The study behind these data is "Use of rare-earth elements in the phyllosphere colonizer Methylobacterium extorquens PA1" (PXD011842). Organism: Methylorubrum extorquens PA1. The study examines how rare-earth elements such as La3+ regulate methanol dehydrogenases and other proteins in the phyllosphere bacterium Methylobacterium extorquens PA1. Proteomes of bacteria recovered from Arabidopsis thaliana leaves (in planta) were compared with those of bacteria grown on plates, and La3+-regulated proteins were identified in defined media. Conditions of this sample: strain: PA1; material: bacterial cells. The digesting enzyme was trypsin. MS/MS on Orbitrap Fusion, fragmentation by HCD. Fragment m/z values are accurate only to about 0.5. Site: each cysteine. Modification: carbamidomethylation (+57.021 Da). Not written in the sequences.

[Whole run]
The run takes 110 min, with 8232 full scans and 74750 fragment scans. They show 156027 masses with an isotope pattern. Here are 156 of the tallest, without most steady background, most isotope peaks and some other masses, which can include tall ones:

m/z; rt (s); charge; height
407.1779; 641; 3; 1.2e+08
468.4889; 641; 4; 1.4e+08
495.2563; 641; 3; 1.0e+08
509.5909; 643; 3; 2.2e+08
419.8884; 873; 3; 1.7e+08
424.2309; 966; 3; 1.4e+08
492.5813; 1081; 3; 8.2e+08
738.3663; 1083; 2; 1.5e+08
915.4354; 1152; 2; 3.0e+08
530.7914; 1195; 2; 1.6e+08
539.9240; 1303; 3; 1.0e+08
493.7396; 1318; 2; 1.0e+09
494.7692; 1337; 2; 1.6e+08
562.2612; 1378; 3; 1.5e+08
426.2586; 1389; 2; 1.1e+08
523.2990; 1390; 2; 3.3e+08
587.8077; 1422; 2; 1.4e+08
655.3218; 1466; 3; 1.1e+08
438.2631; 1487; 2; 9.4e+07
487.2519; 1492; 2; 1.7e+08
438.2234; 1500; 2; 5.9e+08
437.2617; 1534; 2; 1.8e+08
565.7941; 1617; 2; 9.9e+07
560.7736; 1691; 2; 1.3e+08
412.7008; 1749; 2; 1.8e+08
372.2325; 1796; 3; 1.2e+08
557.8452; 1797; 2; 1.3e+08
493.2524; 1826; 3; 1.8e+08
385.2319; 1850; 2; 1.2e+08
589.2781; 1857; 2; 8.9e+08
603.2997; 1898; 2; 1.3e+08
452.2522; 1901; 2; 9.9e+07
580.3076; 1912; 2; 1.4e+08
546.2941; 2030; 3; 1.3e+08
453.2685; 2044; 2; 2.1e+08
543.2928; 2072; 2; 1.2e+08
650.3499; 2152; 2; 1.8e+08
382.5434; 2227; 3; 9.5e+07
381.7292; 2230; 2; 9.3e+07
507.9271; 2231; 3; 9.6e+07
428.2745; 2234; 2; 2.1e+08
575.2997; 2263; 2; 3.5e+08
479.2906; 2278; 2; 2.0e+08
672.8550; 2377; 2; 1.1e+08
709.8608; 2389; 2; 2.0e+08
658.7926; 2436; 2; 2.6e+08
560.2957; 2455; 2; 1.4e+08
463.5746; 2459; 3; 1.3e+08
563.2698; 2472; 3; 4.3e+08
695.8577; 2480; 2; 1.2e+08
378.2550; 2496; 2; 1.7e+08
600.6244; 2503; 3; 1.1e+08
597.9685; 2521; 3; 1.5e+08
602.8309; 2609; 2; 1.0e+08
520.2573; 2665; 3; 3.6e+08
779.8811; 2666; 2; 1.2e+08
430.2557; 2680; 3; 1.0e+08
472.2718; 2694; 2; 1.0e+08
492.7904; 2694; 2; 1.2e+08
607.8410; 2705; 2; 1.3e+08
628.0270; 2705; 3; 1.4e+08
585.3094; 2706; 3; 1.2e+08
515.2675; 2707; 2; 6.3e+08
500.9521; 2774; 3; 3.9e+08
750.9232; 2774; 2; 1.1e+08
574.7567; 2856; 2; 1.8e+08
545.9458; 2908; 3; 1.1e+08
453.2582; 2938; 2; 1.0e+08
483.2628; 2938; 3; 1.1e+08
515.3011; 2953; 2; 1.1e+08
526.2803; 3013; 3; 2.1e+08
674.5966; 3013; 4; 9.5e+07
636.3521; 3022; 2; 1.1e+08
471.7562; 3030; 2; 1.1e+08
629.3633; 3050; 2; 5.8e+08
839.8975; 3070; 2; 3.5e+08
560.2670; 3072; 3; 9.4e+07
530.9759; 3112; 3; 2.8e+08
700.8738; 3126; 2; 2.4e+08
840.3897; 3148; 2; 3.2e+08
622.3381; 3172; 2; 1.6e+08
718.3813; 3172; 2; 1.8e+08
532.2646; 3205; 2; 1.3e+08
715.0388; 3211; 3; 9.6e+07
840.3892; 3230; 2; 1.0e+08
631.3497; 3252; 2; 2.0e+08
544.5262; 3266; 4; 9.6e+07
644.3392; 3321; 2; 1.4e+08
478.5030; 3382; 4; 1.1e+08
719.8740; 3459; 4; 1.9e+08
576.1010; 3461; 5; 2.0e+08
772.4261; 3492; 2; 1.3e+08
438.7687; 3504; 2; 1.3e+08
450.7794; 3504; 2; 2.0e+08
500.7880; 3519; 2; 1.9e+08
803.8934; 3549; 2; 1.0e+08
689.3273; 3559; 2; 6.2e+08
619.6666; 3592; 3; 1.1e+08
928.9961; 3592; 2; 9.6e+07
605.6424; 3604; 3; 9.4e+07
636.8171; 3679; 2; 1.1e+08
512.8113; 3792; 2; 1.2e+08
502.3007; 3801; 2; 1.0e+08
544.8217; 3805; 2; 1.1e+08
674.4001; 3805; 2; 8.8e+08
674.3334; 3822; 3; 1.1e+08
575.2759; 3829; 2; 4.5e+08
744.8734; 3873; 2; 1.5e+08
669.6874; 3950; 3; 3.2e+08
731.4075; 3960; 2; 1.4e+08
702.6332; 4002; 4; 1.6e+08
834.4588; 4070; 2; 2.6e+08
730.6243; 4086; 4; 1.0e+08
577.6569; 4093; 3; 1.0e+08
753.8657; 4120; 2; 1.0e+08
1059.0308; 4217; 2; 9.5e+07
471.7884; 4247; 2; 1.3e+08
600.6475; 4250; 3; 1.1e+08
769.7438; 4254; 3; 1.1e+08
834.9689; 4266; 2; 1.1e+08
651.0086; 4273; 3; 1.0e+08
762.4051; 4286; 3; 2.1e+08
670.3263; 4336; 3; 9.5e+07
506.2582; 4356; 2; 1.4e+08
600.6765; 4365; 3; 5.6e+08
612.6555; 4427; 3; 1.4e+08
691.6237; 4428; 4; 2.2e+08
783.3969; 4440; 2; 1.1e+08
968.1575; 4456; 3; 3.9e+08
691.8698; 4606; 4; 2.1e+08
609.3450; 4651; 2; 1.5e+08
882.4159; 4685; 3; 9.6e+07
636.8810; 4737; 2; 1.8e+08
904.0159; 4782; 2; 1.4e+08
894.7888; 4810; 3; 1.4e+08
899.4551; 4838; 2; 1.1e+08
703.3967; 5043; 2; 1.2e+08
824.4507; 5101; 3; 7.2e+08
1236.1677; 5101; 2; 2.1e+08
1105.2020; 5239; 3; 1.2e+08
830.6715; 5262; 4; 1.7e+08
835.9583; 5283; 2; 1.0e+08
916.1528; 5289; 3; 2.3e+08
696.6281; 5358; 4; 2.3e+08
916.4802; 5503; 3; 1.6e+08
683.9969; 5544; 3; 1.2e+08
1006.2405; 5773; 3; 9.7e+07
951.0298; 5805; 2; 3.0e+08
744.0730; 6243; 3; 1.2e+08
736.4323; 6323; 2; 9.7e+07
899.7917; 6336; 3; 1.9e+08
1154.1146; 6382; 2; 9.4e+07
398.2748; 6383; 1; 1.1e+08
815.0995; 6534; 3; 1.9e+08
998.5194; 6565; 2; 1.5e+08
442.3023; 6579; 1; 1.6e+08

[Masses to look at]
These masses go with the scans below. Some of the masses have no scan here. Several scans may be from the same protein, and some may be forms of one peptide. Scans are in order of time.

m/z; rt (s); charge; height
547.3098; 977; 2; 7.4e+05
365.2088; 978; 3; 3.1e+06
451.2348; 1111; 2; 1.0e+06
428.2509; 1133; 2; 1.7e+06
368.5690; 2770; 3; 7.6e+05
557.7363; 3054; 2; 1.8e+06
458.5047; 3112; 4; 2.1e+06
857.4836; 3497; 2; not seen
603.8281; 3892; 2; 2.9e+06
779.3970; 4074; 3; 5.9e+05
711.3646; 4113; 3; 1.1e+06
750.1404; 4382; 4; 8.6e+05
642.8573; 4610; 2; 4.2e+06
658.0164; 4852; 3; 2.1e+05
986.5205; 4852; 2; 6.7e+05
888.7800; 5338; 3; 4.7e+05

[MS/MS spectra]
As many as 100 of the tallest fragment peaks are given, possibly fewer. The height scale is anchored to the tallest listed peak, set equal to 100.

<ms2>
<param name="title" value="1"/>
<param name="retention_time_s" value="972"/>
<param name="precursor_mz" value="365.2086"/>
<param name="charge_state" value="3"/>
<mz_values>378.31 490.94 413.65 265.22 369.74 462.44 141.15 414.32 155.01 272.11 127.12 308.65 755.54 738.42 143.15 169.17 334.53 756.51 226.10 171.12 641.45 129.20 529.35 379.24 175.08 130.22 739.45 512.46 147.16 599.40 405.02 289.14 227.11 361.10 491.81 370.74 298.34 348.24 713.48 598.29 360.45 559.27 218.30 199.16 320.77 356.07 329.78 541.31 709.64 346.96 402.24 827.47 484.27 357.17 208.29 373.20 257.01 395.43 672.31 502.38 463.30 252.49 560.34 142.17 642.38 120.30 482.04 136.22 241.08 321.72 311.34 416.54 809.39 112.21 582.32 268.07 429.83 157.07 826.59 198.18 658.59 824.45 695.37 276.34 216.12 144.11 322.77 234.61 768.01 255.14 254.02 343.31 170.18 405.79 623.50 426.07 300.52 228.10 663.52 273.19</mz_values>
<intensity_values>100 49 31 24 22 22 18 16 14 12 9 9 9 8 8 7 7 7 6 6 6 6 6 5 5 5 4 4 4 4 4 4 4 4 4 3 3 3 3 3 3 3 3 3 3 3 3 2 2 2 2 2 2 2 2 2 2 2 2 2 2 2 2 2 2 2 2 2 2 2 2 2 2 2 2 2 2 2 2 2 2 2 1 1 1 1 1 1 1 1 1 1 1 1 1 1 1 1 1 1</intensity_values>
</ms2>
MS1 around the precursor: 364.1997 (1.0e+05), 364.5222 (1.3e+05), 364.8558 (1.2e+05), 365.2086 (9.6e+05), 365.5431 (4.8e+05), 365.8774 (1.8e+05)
Annotated peaks: y1 = 175.08; y2 = 272.11; y4 = 529.35; y4^2 = 265.22; y5^2 = 329.78; y6 = 755.54; y6^2 = 378.31; y7^2 = 413.65; y8^2 = 462.44; y8^3 = 308.65; y9^2 = 490.94; b2 = 171.12; a2 = 143.15
Leading candidate: LGPAPETRPR
Reliability: secure, 99%

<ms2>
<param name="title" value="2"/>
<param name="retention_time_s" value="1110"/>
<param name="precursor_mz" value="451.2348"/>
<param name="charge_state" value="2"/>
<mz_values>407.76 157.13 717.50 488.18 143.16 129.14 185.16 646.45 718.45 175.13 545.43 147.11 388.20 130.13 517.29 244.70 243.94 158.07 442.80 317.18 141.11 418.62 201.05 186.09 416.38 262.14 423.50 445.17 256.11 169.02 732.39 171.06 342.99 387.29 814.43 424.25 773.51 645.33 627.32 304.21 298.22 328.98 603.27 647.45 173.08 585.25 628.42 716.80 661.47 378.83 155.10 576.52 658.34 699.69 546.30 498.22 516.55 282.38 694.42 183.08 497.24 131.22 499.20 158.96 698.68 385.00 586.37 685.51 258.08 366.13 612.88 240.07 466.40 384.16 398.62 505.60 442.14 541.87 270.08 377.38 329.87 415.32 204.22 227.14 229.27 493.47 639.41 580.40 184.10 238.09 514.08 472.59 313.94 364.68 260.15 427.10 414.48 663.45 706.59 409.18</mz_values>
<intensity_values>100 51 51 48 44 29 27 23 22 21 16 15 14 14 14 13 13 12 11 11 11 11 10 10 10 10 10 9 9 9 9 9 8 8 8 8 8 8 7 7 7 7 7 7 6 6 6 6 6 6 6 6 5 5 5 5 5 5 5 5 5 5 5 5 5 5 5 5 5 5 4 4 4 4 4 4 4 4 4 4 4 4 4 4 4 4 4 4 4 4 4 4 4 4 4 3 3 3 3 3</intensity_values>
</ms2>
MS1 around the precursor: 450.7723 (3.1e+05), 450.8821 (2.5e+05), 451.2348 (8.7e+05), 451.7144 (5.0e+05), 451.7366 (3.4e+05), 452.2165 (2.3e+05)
Annotated peaks: y1 = 147.11; y2 = 260.15; y3 = 317.18; y4 = 388.20; y5 = 517.29; y6 = 646.45; y7 = 717.50; y8 = 814.43; y8^2 = 407.76; b2 = 185.16; b3 = 256.11; b6 = 585.25; y1-H2O = 129.14; b3-H2O = 238.09; a2 = 157.13; y6 M+1 = 647.45; y7 M+1 = 718.45
Leading candidate: SPAEEAGLK
Reliability: secure, 99%

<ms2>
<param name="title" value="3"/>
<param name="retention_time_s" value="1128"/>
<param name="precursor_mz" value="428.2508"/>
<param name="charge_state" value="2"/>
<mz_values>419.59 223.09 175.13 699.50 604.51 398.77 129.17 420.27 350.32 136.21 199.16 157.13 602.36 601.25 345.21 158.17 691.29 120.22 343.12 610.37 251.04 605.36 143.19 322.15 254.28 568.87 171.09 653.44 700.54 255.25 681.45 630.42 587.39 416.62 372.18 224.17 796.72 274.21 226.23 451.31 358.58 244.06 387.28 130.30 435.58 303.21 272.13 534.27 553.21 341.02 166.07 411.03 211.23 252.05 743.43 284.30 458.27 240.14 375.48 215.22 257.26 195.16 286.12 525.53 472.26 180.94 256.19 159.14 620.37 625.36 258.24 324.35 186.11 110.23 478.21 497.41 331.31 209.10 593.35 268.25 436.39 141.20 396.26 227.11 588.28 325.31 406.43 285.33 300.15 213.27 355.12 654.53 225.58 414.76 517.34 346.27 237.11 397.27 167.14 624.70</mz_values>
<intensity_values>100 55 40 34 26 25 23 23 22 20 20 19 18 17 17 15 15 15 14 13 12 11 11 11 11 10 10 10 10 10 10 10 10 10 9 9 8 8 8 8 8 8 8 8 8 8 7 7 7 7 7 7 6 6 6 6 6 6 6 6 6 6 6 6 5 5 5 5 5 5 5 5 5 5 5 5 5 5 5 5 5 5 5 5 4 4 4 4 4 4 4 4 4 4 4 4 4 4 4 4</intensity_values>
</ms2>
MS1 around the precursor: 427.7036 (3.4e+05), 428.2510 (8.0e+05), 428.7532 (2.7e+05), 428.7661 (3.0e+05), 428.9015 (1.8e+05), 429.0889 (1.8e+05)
Annotated peaks: y1 = 175.13; y3 = 303.21; y5 = 602.36; y6 = 699.50; y6^2 = 350.32; b2 = 254.28; b5 = 610.37; b6 = 681.45; y1-H2O = 157.13; y3-NH3 = 286.12; b2-NH3 = 237.11; b5-NH3 = 593.35; a1 = 129.17; a2 = 226.23; a6 = 653.44; precursor-H2O^2 = 419.59; y6 M+1 = 700.54
Leading candidate: RPWLGAR
Reliability: secure, 99%

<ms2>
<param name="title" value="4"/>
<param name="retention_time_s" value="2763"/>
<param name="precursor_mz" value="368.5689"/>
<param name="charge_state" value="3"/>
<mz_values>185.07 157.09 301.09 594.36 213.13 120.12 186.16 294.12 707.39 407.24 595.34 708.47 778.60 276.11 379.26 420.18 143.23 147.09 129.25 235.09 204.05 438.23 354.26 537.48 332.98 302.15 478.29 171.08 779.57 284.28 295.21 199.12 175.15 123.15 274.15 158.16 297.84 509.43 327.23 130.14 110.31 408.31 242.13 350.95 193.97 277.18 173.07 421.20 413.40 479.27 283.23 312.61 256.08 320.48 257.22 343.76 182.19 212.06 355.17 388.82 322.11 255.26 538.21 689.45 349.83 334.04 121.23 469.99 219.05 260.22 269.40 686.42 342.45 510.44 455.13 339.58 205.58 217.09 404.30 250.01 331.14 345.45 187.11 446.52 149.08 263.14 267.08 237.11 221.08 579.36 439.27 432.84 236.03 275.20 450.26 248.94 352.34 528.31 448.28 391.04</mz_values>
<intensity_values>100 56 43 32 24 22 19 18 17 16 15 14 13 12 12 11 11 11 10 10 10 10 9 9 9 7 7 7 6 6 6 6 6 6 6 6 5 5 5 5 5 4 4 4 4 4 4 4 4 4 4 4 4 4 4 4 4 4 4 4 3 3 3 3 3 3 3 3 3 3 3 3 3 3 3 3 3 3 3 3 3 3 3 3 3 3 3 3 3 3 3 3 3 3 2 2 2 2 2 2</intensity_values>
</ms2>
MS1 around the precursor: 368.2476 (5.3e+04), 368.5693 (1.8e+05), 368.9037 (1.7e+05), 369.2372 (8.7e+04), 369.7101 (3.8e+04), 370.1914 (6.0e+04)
Annotated peaks: y1 = 147.09; y2 = 204.05; y3 = 301.09; y4 = 438.23; y6 = 594.36; y7 = 707.39; y7^2 = 354.26; b2 = 213.13; y4-H2O = 420.18; b4-H2O = 379.26; a2 = 185.07; y4 M+1 = 439.27; y6 M+1 = 595.34
Leading candidate: LVLAIGVHPGK
Reliability: secure, 99%

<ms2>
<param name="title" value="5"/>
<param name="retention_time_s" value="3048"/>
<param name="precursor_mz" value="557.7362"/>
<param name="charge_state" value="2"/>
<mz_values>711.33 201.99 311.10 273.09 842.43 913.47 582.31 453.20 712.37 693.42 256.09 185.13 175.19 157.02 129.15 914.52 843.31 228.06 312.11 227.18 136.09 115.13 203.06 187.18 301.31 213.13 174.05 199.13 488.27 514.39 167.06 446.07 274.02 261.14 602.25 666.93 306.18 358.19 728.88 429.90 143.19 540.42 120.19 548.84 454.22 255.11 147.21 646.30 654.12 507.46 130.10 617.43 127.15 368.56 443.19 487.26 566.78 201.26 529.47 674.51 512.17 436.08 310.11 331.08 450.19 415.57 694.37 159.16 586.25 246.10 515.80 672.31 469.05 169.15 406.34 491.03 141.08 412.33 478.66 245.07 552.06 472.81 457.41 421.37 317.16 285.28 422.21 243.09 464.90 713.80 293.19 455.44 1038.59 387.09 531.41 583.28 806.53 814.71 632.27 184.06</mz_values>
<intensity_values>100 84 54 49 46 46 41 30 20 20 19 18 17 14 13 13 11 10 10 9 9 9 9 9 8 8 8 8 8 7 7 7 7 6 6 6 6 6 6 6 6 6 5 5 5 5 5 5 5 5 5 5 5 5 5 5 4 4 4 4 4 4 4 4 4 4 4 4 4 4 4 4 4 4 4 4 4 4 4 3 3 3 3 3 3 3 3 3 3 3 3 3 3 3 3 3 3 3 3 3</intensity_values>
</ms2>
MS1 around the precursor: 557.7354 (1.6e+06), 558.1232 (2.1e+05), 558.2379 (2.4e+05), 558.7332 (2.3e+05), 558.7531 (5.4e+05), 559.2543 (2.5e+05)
Annotated peaks: y1 = 175.19; y2 = 306.18; y3 = 453.20; y4 = 582.31; y5 = 711.33; y6 = 842.43; y7 = 913.47; b2 = 201.99; b3 = 273.09; y1-H2O = 157.02; y5-H2O = 693.42; b2-H2O = 184.06; b2-NH3 = 185.13; b3-H2O = 255.11; b3-NH3 = 256.09; b4-NH3 = 387.09; a2 = 174.05; a3 = 245.07; Imm-F = 120.19; y3 M+1 = 454.22; y4 M+1 = 583.28; y5 M+1 = 712.37; y6 M+1 = 843.31; y7 M+1 = 914.52
Leading candidate: SNAMEEFMR
Reliability: secure, 99%

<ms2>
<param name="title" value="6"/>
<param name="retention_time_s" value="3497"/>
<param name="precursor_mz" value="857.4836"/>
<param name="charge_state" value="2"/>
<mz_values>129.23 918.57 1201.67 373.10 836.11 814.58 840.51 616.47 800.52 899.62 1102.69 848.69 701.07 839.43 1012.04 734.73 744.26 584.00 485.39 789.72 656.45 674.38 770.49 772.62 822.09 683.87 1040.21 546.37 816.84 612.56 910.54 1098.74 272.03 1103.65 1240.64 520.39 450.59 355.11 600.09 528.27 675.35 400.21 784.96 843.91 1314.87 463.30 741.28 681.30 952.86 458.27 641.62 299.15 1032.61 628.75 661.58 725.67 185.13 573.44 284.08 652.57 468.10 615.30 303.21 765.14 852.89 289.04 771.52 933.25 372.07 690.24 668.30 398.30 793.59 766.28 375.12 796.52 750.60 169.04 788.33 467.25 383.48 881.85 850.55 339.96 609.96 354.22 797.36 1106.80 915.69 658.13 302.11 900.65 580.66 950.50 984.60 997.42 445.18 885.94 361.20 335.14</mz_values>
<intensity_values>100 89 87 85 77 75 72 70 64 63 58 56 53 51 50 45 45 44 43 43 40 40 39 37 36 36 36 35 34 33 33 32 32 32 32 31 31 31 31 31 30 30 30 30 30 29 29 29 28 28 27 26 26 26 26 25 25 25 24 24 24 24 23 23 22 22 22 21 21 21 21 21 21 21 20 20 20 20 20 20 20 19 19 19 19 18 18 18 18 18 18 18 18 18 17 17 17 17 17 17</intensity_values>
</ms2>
Annotated peaks: y3 = 335.14; y6 = 616.47; y9 = 918.57; y11 = 1102.69; y12 = 1201.67; y13 = 1314.87; y13^2 = 658.13; y15^2 = 765.14; y16^2 = 793.59; b4 = 400.21; b6 = 612.56; b8 = 796.52; b9 = 910.54; b11 = 1098.74; y1-H2O = 129.23; b2-NH3 = 169.04; b3-NH3 = 284.08; precursor-H2O^2 = 848.69; y11 M+1 = 1103.65
Leading candidate: KGDVIVAINGMPIASTK
Reliability: secure, 99%

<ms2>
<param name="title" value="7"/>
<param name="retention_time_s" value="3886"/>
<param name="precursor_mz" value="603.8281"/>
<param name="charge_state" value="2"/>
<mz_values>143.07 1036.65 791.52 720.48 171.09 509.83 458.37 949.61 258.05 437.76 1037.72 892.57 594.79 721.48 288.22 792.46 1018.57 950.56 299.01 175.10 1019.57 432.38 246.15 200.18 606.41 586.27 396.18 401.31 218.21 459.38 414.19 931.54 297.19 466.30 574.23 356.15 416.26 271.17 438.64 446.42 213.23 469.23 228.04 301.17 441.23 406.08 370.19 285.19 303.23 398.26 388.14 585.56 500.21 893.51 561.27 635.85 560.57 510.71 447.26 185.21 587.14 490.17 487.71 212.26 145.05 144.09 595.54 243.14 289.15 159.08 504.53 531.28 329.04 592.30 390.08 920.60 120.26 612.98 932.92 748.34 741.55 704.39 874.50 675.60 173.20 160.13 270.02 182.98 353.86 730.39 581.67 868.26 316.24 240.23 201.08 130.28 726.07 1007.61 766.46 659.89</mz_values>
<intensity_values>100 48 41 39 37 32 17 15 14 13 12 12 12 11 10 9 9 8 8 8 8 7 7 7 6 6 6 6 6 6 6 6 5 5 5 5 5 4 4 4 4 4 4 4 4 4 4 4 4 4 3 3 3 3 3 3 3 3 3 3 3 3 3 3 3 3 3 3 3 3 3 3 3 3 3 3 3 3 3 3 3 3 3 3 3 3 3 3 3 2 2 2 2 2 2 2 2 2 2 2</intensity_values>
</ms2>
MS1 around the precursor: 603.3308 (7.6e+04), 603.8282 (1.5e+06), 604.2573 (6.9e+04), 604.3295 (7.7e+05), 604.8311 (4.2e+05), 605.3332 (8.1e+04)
Annotated peaks: y1 = 175.10; y2 = 288.22; y3 = 401.31; y4 = 458.37; y6 = 720.48; y7 = 791.52; y8 = 892.57; y9 = 949.61; y10 = 1036.65; b2 = 171.09; b3 = 258.05; b5 = 416.26; y8-H2O = 874.50; y8-H2O^2 = 437.76; y9-H2O = 931.54; y10-H2O = 1018.57; y10-H2O^2 = 509.83; b3-H2O = 240.23; b4-H2O = 297.19; b5-H2O = 398.26; a2 = 143.07; precursor-H2O^2 = 594.79; y4 M+1 = 459.38; y6 M+1 = 721.48; y7 M+1 = 792.46; y8 M+1 = 893.51; y9 M+1 = 950.56; y10 M+1 = 1037.72
Leading candidate: GISGTADFGILR
Reliability: secure, 99%

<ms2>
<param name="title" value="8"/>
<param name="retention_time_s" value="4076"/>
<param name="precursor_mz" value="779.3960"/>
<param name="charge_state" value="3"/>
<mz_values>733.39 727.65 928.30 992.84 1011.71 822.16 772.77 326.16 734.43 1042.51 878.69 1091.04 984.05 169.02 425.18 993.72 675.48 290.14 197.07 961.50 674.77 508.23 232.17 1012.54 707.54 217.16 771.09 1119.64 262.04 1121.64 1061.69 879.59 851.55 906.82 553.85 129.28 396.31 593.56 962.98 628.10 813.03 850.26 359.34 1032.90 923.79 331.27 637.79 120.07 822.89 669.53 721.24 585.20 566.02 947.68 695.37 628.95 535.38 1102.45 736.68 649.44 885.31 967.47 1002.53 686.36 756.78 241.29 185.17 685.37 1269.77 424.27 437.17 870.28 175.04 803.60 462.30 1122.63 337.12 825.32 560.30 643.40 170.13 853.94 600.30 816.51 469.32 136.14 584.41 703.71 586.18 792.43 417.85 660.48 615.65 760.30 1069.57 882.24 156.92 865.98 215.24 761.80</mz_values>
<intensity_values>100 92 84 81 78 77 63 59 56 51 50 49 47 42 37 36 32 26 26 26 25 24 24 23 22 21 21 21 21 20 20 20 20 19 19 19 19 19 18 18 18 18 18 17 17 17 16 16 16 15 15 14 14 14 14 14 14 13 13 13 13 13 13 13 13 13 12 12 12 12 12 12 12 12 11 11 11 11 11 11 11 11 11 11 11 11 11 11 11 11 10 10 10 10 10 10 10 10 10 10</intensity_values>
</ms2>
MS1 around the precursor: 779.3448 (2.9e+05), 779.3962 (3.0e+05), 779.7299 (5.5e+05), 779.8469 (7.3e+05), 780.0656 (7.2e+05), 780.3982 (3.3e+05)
Annotated peaks: y1 = 175.04; y2 = 232.17; y3 = 331.27; y8 = 816.51; y11 = 1119.64; y11^2 = 560.30; y13^2 = 686.36; y15^2 = 772.77; y16^2 = 822.16; y17^2 = 878.69; y18^2 = 928.30; y19^2 = 992.84; y20^2 = 1042.51; y21^2 = 1091.04; y21^3 = 727.65; b16^2 = 825.32
Leading candidate: GVPVEVIVGDDHSTDETAAIVGR
Reliability: secure, 99%

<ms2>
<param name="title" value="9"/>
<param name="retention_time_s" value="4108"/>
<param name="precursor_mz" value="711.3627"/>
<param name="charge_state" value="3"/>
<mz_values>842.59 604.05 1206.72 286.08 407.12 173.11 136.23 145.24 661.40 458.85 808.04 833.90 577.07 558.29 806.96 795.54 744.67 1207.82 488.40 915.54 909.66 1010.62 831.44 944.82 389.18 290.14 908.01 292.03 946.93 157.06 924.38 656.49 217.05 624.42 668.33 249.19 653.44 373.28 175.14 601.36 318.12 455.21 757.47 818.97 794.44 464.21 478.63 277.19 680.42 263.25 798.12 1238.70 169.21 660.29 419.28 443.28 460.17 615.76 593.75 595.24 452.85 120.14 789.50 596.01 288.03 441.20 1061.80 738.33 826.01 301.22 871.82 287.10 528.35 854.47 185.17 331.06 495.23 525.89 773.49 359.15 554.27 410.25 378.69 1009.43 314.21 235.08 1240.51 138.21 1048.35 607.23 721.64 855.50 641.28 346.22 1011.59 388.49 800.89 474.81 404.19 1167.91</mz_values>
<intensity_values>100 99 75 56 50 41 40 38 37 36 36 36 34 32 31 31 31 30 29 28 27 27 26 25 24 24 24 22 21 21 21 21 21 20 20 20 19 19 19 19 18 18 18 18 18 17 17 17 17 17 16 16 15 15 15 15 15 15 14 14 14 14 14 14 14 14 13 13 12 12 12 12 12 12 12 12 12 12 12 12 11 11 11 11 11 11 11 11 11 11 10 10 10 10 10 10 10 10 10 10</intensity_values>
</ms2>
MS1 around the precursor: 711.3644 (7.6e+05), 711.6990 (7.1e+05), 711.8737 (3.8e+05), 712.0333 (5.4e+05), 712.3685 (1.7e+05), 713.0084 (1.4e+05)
Annotated peaks: y1 = 175.14; y3 = 373.28; y4 = 488.40; y5 = 601.36; y6 = 738.33; y7 = 795.54; y8 = 909.66; y9 = 1010.62; y11 = 1206.72; y11^2 = 604.05; y12^2 = 661.40; y15^2 = 806.96; y16^2 = 842.59; b2 = 173.11; b3 = 286.08; a2 = 145.24; Imm-F = 120.14; Imm-Y = 136.23; y9 M+1 = 1011.59; y11 M+1 = 1207.82
Leading candidate: TALYAGSFDPVTNGHLDVVR
Reliability: secure, 99%

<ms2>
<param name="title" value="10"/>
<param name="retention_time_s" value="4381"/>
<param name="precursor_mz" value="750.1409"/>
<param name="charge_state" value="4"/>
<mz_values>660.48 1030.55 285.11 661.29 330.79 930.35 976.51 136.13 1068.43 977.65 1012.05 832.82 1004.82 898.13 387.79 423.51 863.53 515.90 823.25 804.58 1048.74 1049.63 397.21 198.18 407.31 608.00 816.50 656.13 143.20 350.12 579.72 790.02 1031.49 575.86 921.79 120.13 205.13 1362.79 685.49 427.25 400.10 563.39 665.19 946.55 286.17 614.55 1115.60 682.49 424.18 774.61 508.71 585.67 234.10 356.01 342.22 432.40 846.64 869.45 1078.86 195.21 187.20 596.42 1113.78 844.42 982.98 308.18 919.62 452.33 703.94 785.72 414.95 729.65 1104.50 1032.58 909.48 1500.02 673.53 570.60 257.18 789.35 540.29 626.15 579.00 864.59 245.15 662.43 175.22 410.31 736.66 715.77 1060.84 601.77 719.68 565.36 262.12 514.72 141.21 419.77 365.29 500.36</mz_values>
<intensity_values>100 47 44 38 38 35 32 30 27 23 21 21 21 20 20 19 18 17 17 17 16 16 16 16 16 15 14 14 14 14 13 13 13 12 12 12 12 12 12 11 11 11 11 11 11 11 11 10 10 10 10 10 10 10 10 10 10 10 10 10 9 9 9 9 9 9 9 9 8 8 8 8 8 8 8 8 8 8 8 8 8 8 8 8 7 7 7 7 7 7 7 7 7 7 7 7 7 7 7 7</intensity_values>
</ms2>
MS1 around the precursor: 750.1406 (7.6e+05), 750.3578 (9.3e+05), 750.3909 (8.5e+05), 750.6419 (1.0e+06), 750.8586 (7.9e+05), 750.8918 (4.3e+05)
Annotated peaks: y1 = 175.22; y5 = 563.39; y6 = 660.48; y6^2 = 330.79; y8 = 844.42; y10 = 1048.74; y15 = 1500.02; y19^2 = 930.35; b2 = 195.21; b3 = 308.18; b4 = 407.31; b9 = 863.53; b9^2 = 432.40; b10 = 976.51; b11^2 = 570.60; b28^2 = 1362.79; y2-NH3 = 257.18; y10-H2O = 1030.55; b7-H2O = 673.53; Imm-F = 120.13; Imm-Y = 136.13; y6 M+1 = 661.29; b9 M+1 = 864.59; b10 M+1 = 977.65; y10-H2O M+1 = 1031.49
Leading candidate: GHLVGINTAIYSQSGGSHGIGFAIPASMVR
Reliability: secure, 99%

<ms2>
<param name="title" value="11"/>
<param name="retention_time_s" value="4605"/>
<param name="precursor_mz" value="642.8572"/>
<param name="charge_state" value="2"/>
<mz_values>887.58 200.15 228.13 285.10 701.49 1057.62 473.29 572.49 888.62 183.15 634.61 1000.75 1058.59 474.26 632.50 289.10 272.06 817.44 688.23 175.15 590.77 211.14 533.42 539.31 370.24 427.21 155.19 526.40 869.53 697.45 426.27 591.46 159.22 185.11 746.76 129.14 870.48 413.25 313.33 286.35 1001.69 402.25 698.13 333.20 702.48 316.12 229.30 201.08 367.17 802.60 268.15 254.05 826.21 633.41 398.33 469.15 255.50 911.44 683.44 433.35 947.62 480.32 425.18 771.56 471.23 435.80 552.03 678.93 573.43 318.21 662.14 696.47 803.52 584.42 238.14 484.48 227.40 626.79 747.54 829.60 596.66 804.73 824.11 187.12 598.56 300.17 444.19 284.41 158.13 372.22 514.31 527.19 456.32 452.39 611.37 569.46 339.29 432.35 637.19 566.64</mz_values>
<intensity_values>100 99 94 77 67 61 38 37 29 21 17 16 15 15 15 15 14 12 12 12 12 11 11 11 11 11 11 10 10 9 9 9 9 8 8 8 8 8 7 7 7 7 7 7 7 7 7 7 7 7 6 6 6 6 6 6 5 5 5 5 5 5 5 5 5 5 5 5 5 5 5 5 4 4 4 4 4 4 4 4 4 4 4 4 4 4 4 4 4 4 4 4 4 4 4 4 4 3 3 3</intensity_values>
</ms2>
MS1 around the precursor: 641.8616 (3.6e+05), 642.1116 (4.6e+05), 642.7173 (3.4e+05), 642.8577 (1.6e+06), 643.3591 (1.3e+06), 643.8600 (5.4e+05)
Annotated peaks: y1 = 175.15; y2 = 289.10; y3 = 402.25; y4 = 473.29; y5 = 572.49; y6 = 701.49; y7 = 887.58; y8 = 1000.75; y9 = 1057.62; b2 = 228.13; b3 = 285.10; b4 = 398.33; b5 = 584.42; y1-NH3 = 158.13; y2-NH3 = 272.06; y4-NH3 = 456.32; y6-H2O = 683.44; y7-H2O = 869.53; b2-NH3 = 211.14; b3-NH3 = 268.15; b6-NH3 = 696.47; a2 = 200.15; a4 = 370.24; Imm-W = 159.22; y4 M+1 = 474.26; y5 M+1 = 573.43; y6 M+1 = 702.48; y7 M+1 = 888.62; y8 M+1 = 1001.69; y9 M+1 = 1058.59
Leading candidate: NLGLWEVAINR
Reliability: secure, 99%

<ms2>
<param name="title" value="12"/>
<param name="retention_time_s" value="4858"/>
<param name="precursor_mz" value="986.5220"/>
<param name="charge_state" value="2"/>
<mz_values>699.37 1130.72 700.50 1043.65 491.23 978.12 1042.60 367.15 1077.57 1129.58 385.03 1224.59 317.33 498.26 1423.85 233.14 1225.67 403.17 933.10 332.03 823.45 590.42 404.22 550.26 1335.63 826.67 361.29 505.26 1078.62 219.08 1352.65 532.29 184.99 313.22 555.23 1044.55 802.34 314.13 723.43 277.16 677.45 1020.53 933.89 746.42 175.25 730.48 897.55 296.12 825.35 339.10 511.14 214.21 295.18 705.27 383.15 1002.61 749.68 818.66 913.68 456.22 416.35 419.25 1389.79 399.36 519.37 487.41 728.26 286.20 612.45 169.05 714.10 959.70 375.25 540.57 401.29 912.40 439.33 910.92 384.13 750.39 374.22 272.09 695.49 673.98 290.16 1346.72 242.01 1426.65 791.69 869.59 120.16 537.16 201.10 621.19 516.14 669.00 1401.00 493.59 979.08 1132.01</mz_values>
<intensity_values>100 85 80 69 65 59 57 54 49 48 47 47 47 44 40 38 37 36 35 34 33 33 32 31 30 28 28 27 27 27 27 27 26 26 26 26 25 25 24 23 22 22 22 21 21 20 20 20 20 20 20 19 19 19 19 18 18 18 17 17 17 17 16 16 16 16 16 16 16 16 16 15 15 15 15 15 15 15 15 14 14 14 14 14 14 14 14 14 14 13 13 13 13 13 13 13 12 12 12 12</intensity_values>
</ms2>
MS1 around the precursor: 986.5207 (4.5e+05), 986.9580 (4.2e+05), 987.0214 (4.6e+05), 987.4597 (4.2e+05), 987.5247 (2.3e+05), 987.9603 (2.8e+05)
Annotated peaks: y1 = 175.25; y3 = 317.33; y4 = 416.35; y7 = 699.37; y10 = 1042.60; y11 = 1129.58; b2 = 242.01; b3 = 313.22; b3-H2O = 295.18; b3-NH3 = 296.12; b4-NH3 = 367.15; b6-NH3 = 555.23; b9-H2O = 825.35; b10-H2O = 912.40; b14-H2O = 1352.65; a2 = 214.21; b5-NH3 or y5-NH3 = 498.26; Imm-F = 120.16
Leading candidate: QIAAMGGDVSPFVPSVVAAR
Reliability: secure, 99%

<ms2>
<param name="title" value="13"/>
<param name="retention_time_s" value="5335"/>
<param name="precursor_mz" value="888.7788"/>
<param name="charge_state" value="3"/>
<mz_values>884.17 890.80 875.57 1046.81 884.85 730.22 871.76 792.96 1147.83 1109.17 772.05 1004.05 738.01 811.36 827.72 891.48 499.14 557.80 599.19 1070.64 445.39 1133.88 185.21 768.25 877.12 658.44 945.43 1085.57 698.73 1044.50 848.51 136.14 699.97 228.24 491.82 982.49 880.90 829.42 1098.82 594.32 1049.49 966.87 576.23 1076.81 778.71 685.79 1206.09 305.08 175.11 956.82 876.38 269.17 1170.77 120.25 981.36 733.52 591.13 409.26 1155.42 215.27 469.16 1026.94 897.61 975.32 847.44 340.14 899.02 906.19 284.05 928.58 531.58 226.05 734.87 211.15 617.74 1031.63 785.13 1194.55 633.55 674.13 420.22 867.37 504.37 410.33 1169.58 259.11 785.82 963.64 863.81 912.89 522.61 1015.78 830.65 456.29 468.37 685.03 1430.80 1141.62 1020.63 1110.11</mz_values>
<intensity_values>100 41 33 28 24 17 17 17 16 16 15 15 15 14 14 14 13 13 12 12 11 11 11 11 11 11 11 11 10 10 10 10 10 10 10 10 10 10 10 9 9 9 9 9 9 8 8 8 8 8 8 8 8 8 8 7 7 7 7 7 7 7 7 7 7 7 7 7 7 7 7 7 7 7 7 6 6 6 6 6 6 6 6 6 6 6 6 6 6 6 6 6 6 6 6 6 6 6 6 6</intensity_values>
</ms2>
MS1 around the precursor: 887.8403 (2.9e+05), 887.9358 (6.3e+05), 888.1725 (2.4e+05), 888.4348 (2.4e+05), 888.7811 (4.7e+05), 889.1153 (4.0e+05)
Annotated peaks: nothing assigned
Leading candidate: unknown

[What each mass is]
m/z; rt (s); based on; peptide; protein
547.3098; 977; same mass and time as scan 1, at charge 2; LGPAPETRPR; DegQ family serine endoprotease (A0A1P8QUM7)
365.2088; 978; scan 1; LGPAPETRPR; DegQ family serine endoprotease (A0A1P8QUM7)
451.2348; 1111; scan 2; SPAEEAGLK; DegQ family serine endoprotease (A0A1P8QUM7)
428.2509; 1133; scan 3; RPWLGAR; DegQ family serine endoprotease (A0A1P8QUM7)
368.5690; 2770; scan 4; LVLAIGVHPGK; coaD
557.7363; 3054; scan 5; SNAMEEFMR; DegQ family serine endoprotease (A0A1P8QUM7)
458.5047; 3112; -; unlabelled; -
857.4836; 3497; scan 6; KGDVIVAINGMPIASTK; DegQ family serine endoprotease (A0A1P8QUM7)
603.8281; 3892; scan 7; GISGTADFGILR; DegQ family serine endoprotease (A0A1P8QUM7)
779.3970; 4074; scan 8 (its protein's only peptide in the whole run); GVPVEVIVGDDHSTDETAAIVGR; Putative glycosyl transferase, putative membrane protein (A0A2N9ANK1) (rests on one peptide)
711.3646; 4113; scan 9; TALYAGSFDPVTNGHLDVVR; coaD
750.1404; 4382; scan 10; GHLVGINTAIYSQSGGSHGIGFAIPASMVR; DegQ family serine endoprotease (A0A1P8QUM7)
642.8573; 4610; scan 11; NLGLWEVAINR; DegQ family serine endoprotease (A0A1P8QUM7)
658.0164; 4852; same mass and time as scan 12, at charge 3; QIAAMGGDVSPFVPSVVAAR; coaD
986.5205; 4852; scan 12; QIAAMGGDVSPFVPSVVAAR; coaD
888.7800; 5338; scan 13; unlabelled; -

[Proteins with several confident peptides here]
- Scans 1, 2, 3, 5, 6, 7, 10 and 11: 8 peptides of DegQ family serine endoprotease (KEC54_12565, A0A1P8QUM7, Methylorubrum extorquens). These scans cover residues 80-88, 243-272, 287-293, 322-330, 357-368, 379-388, 442-458 and 467-477 of its 488 residues.
- Scans 4, 9 and 12: 3 peptides of Phosphopantetheine adenylyltransferase (coaD, B7KU03, Methylorubrum extorquens). These scans cover residues 5-24, 33-43 and 140-159 of its 167 residues.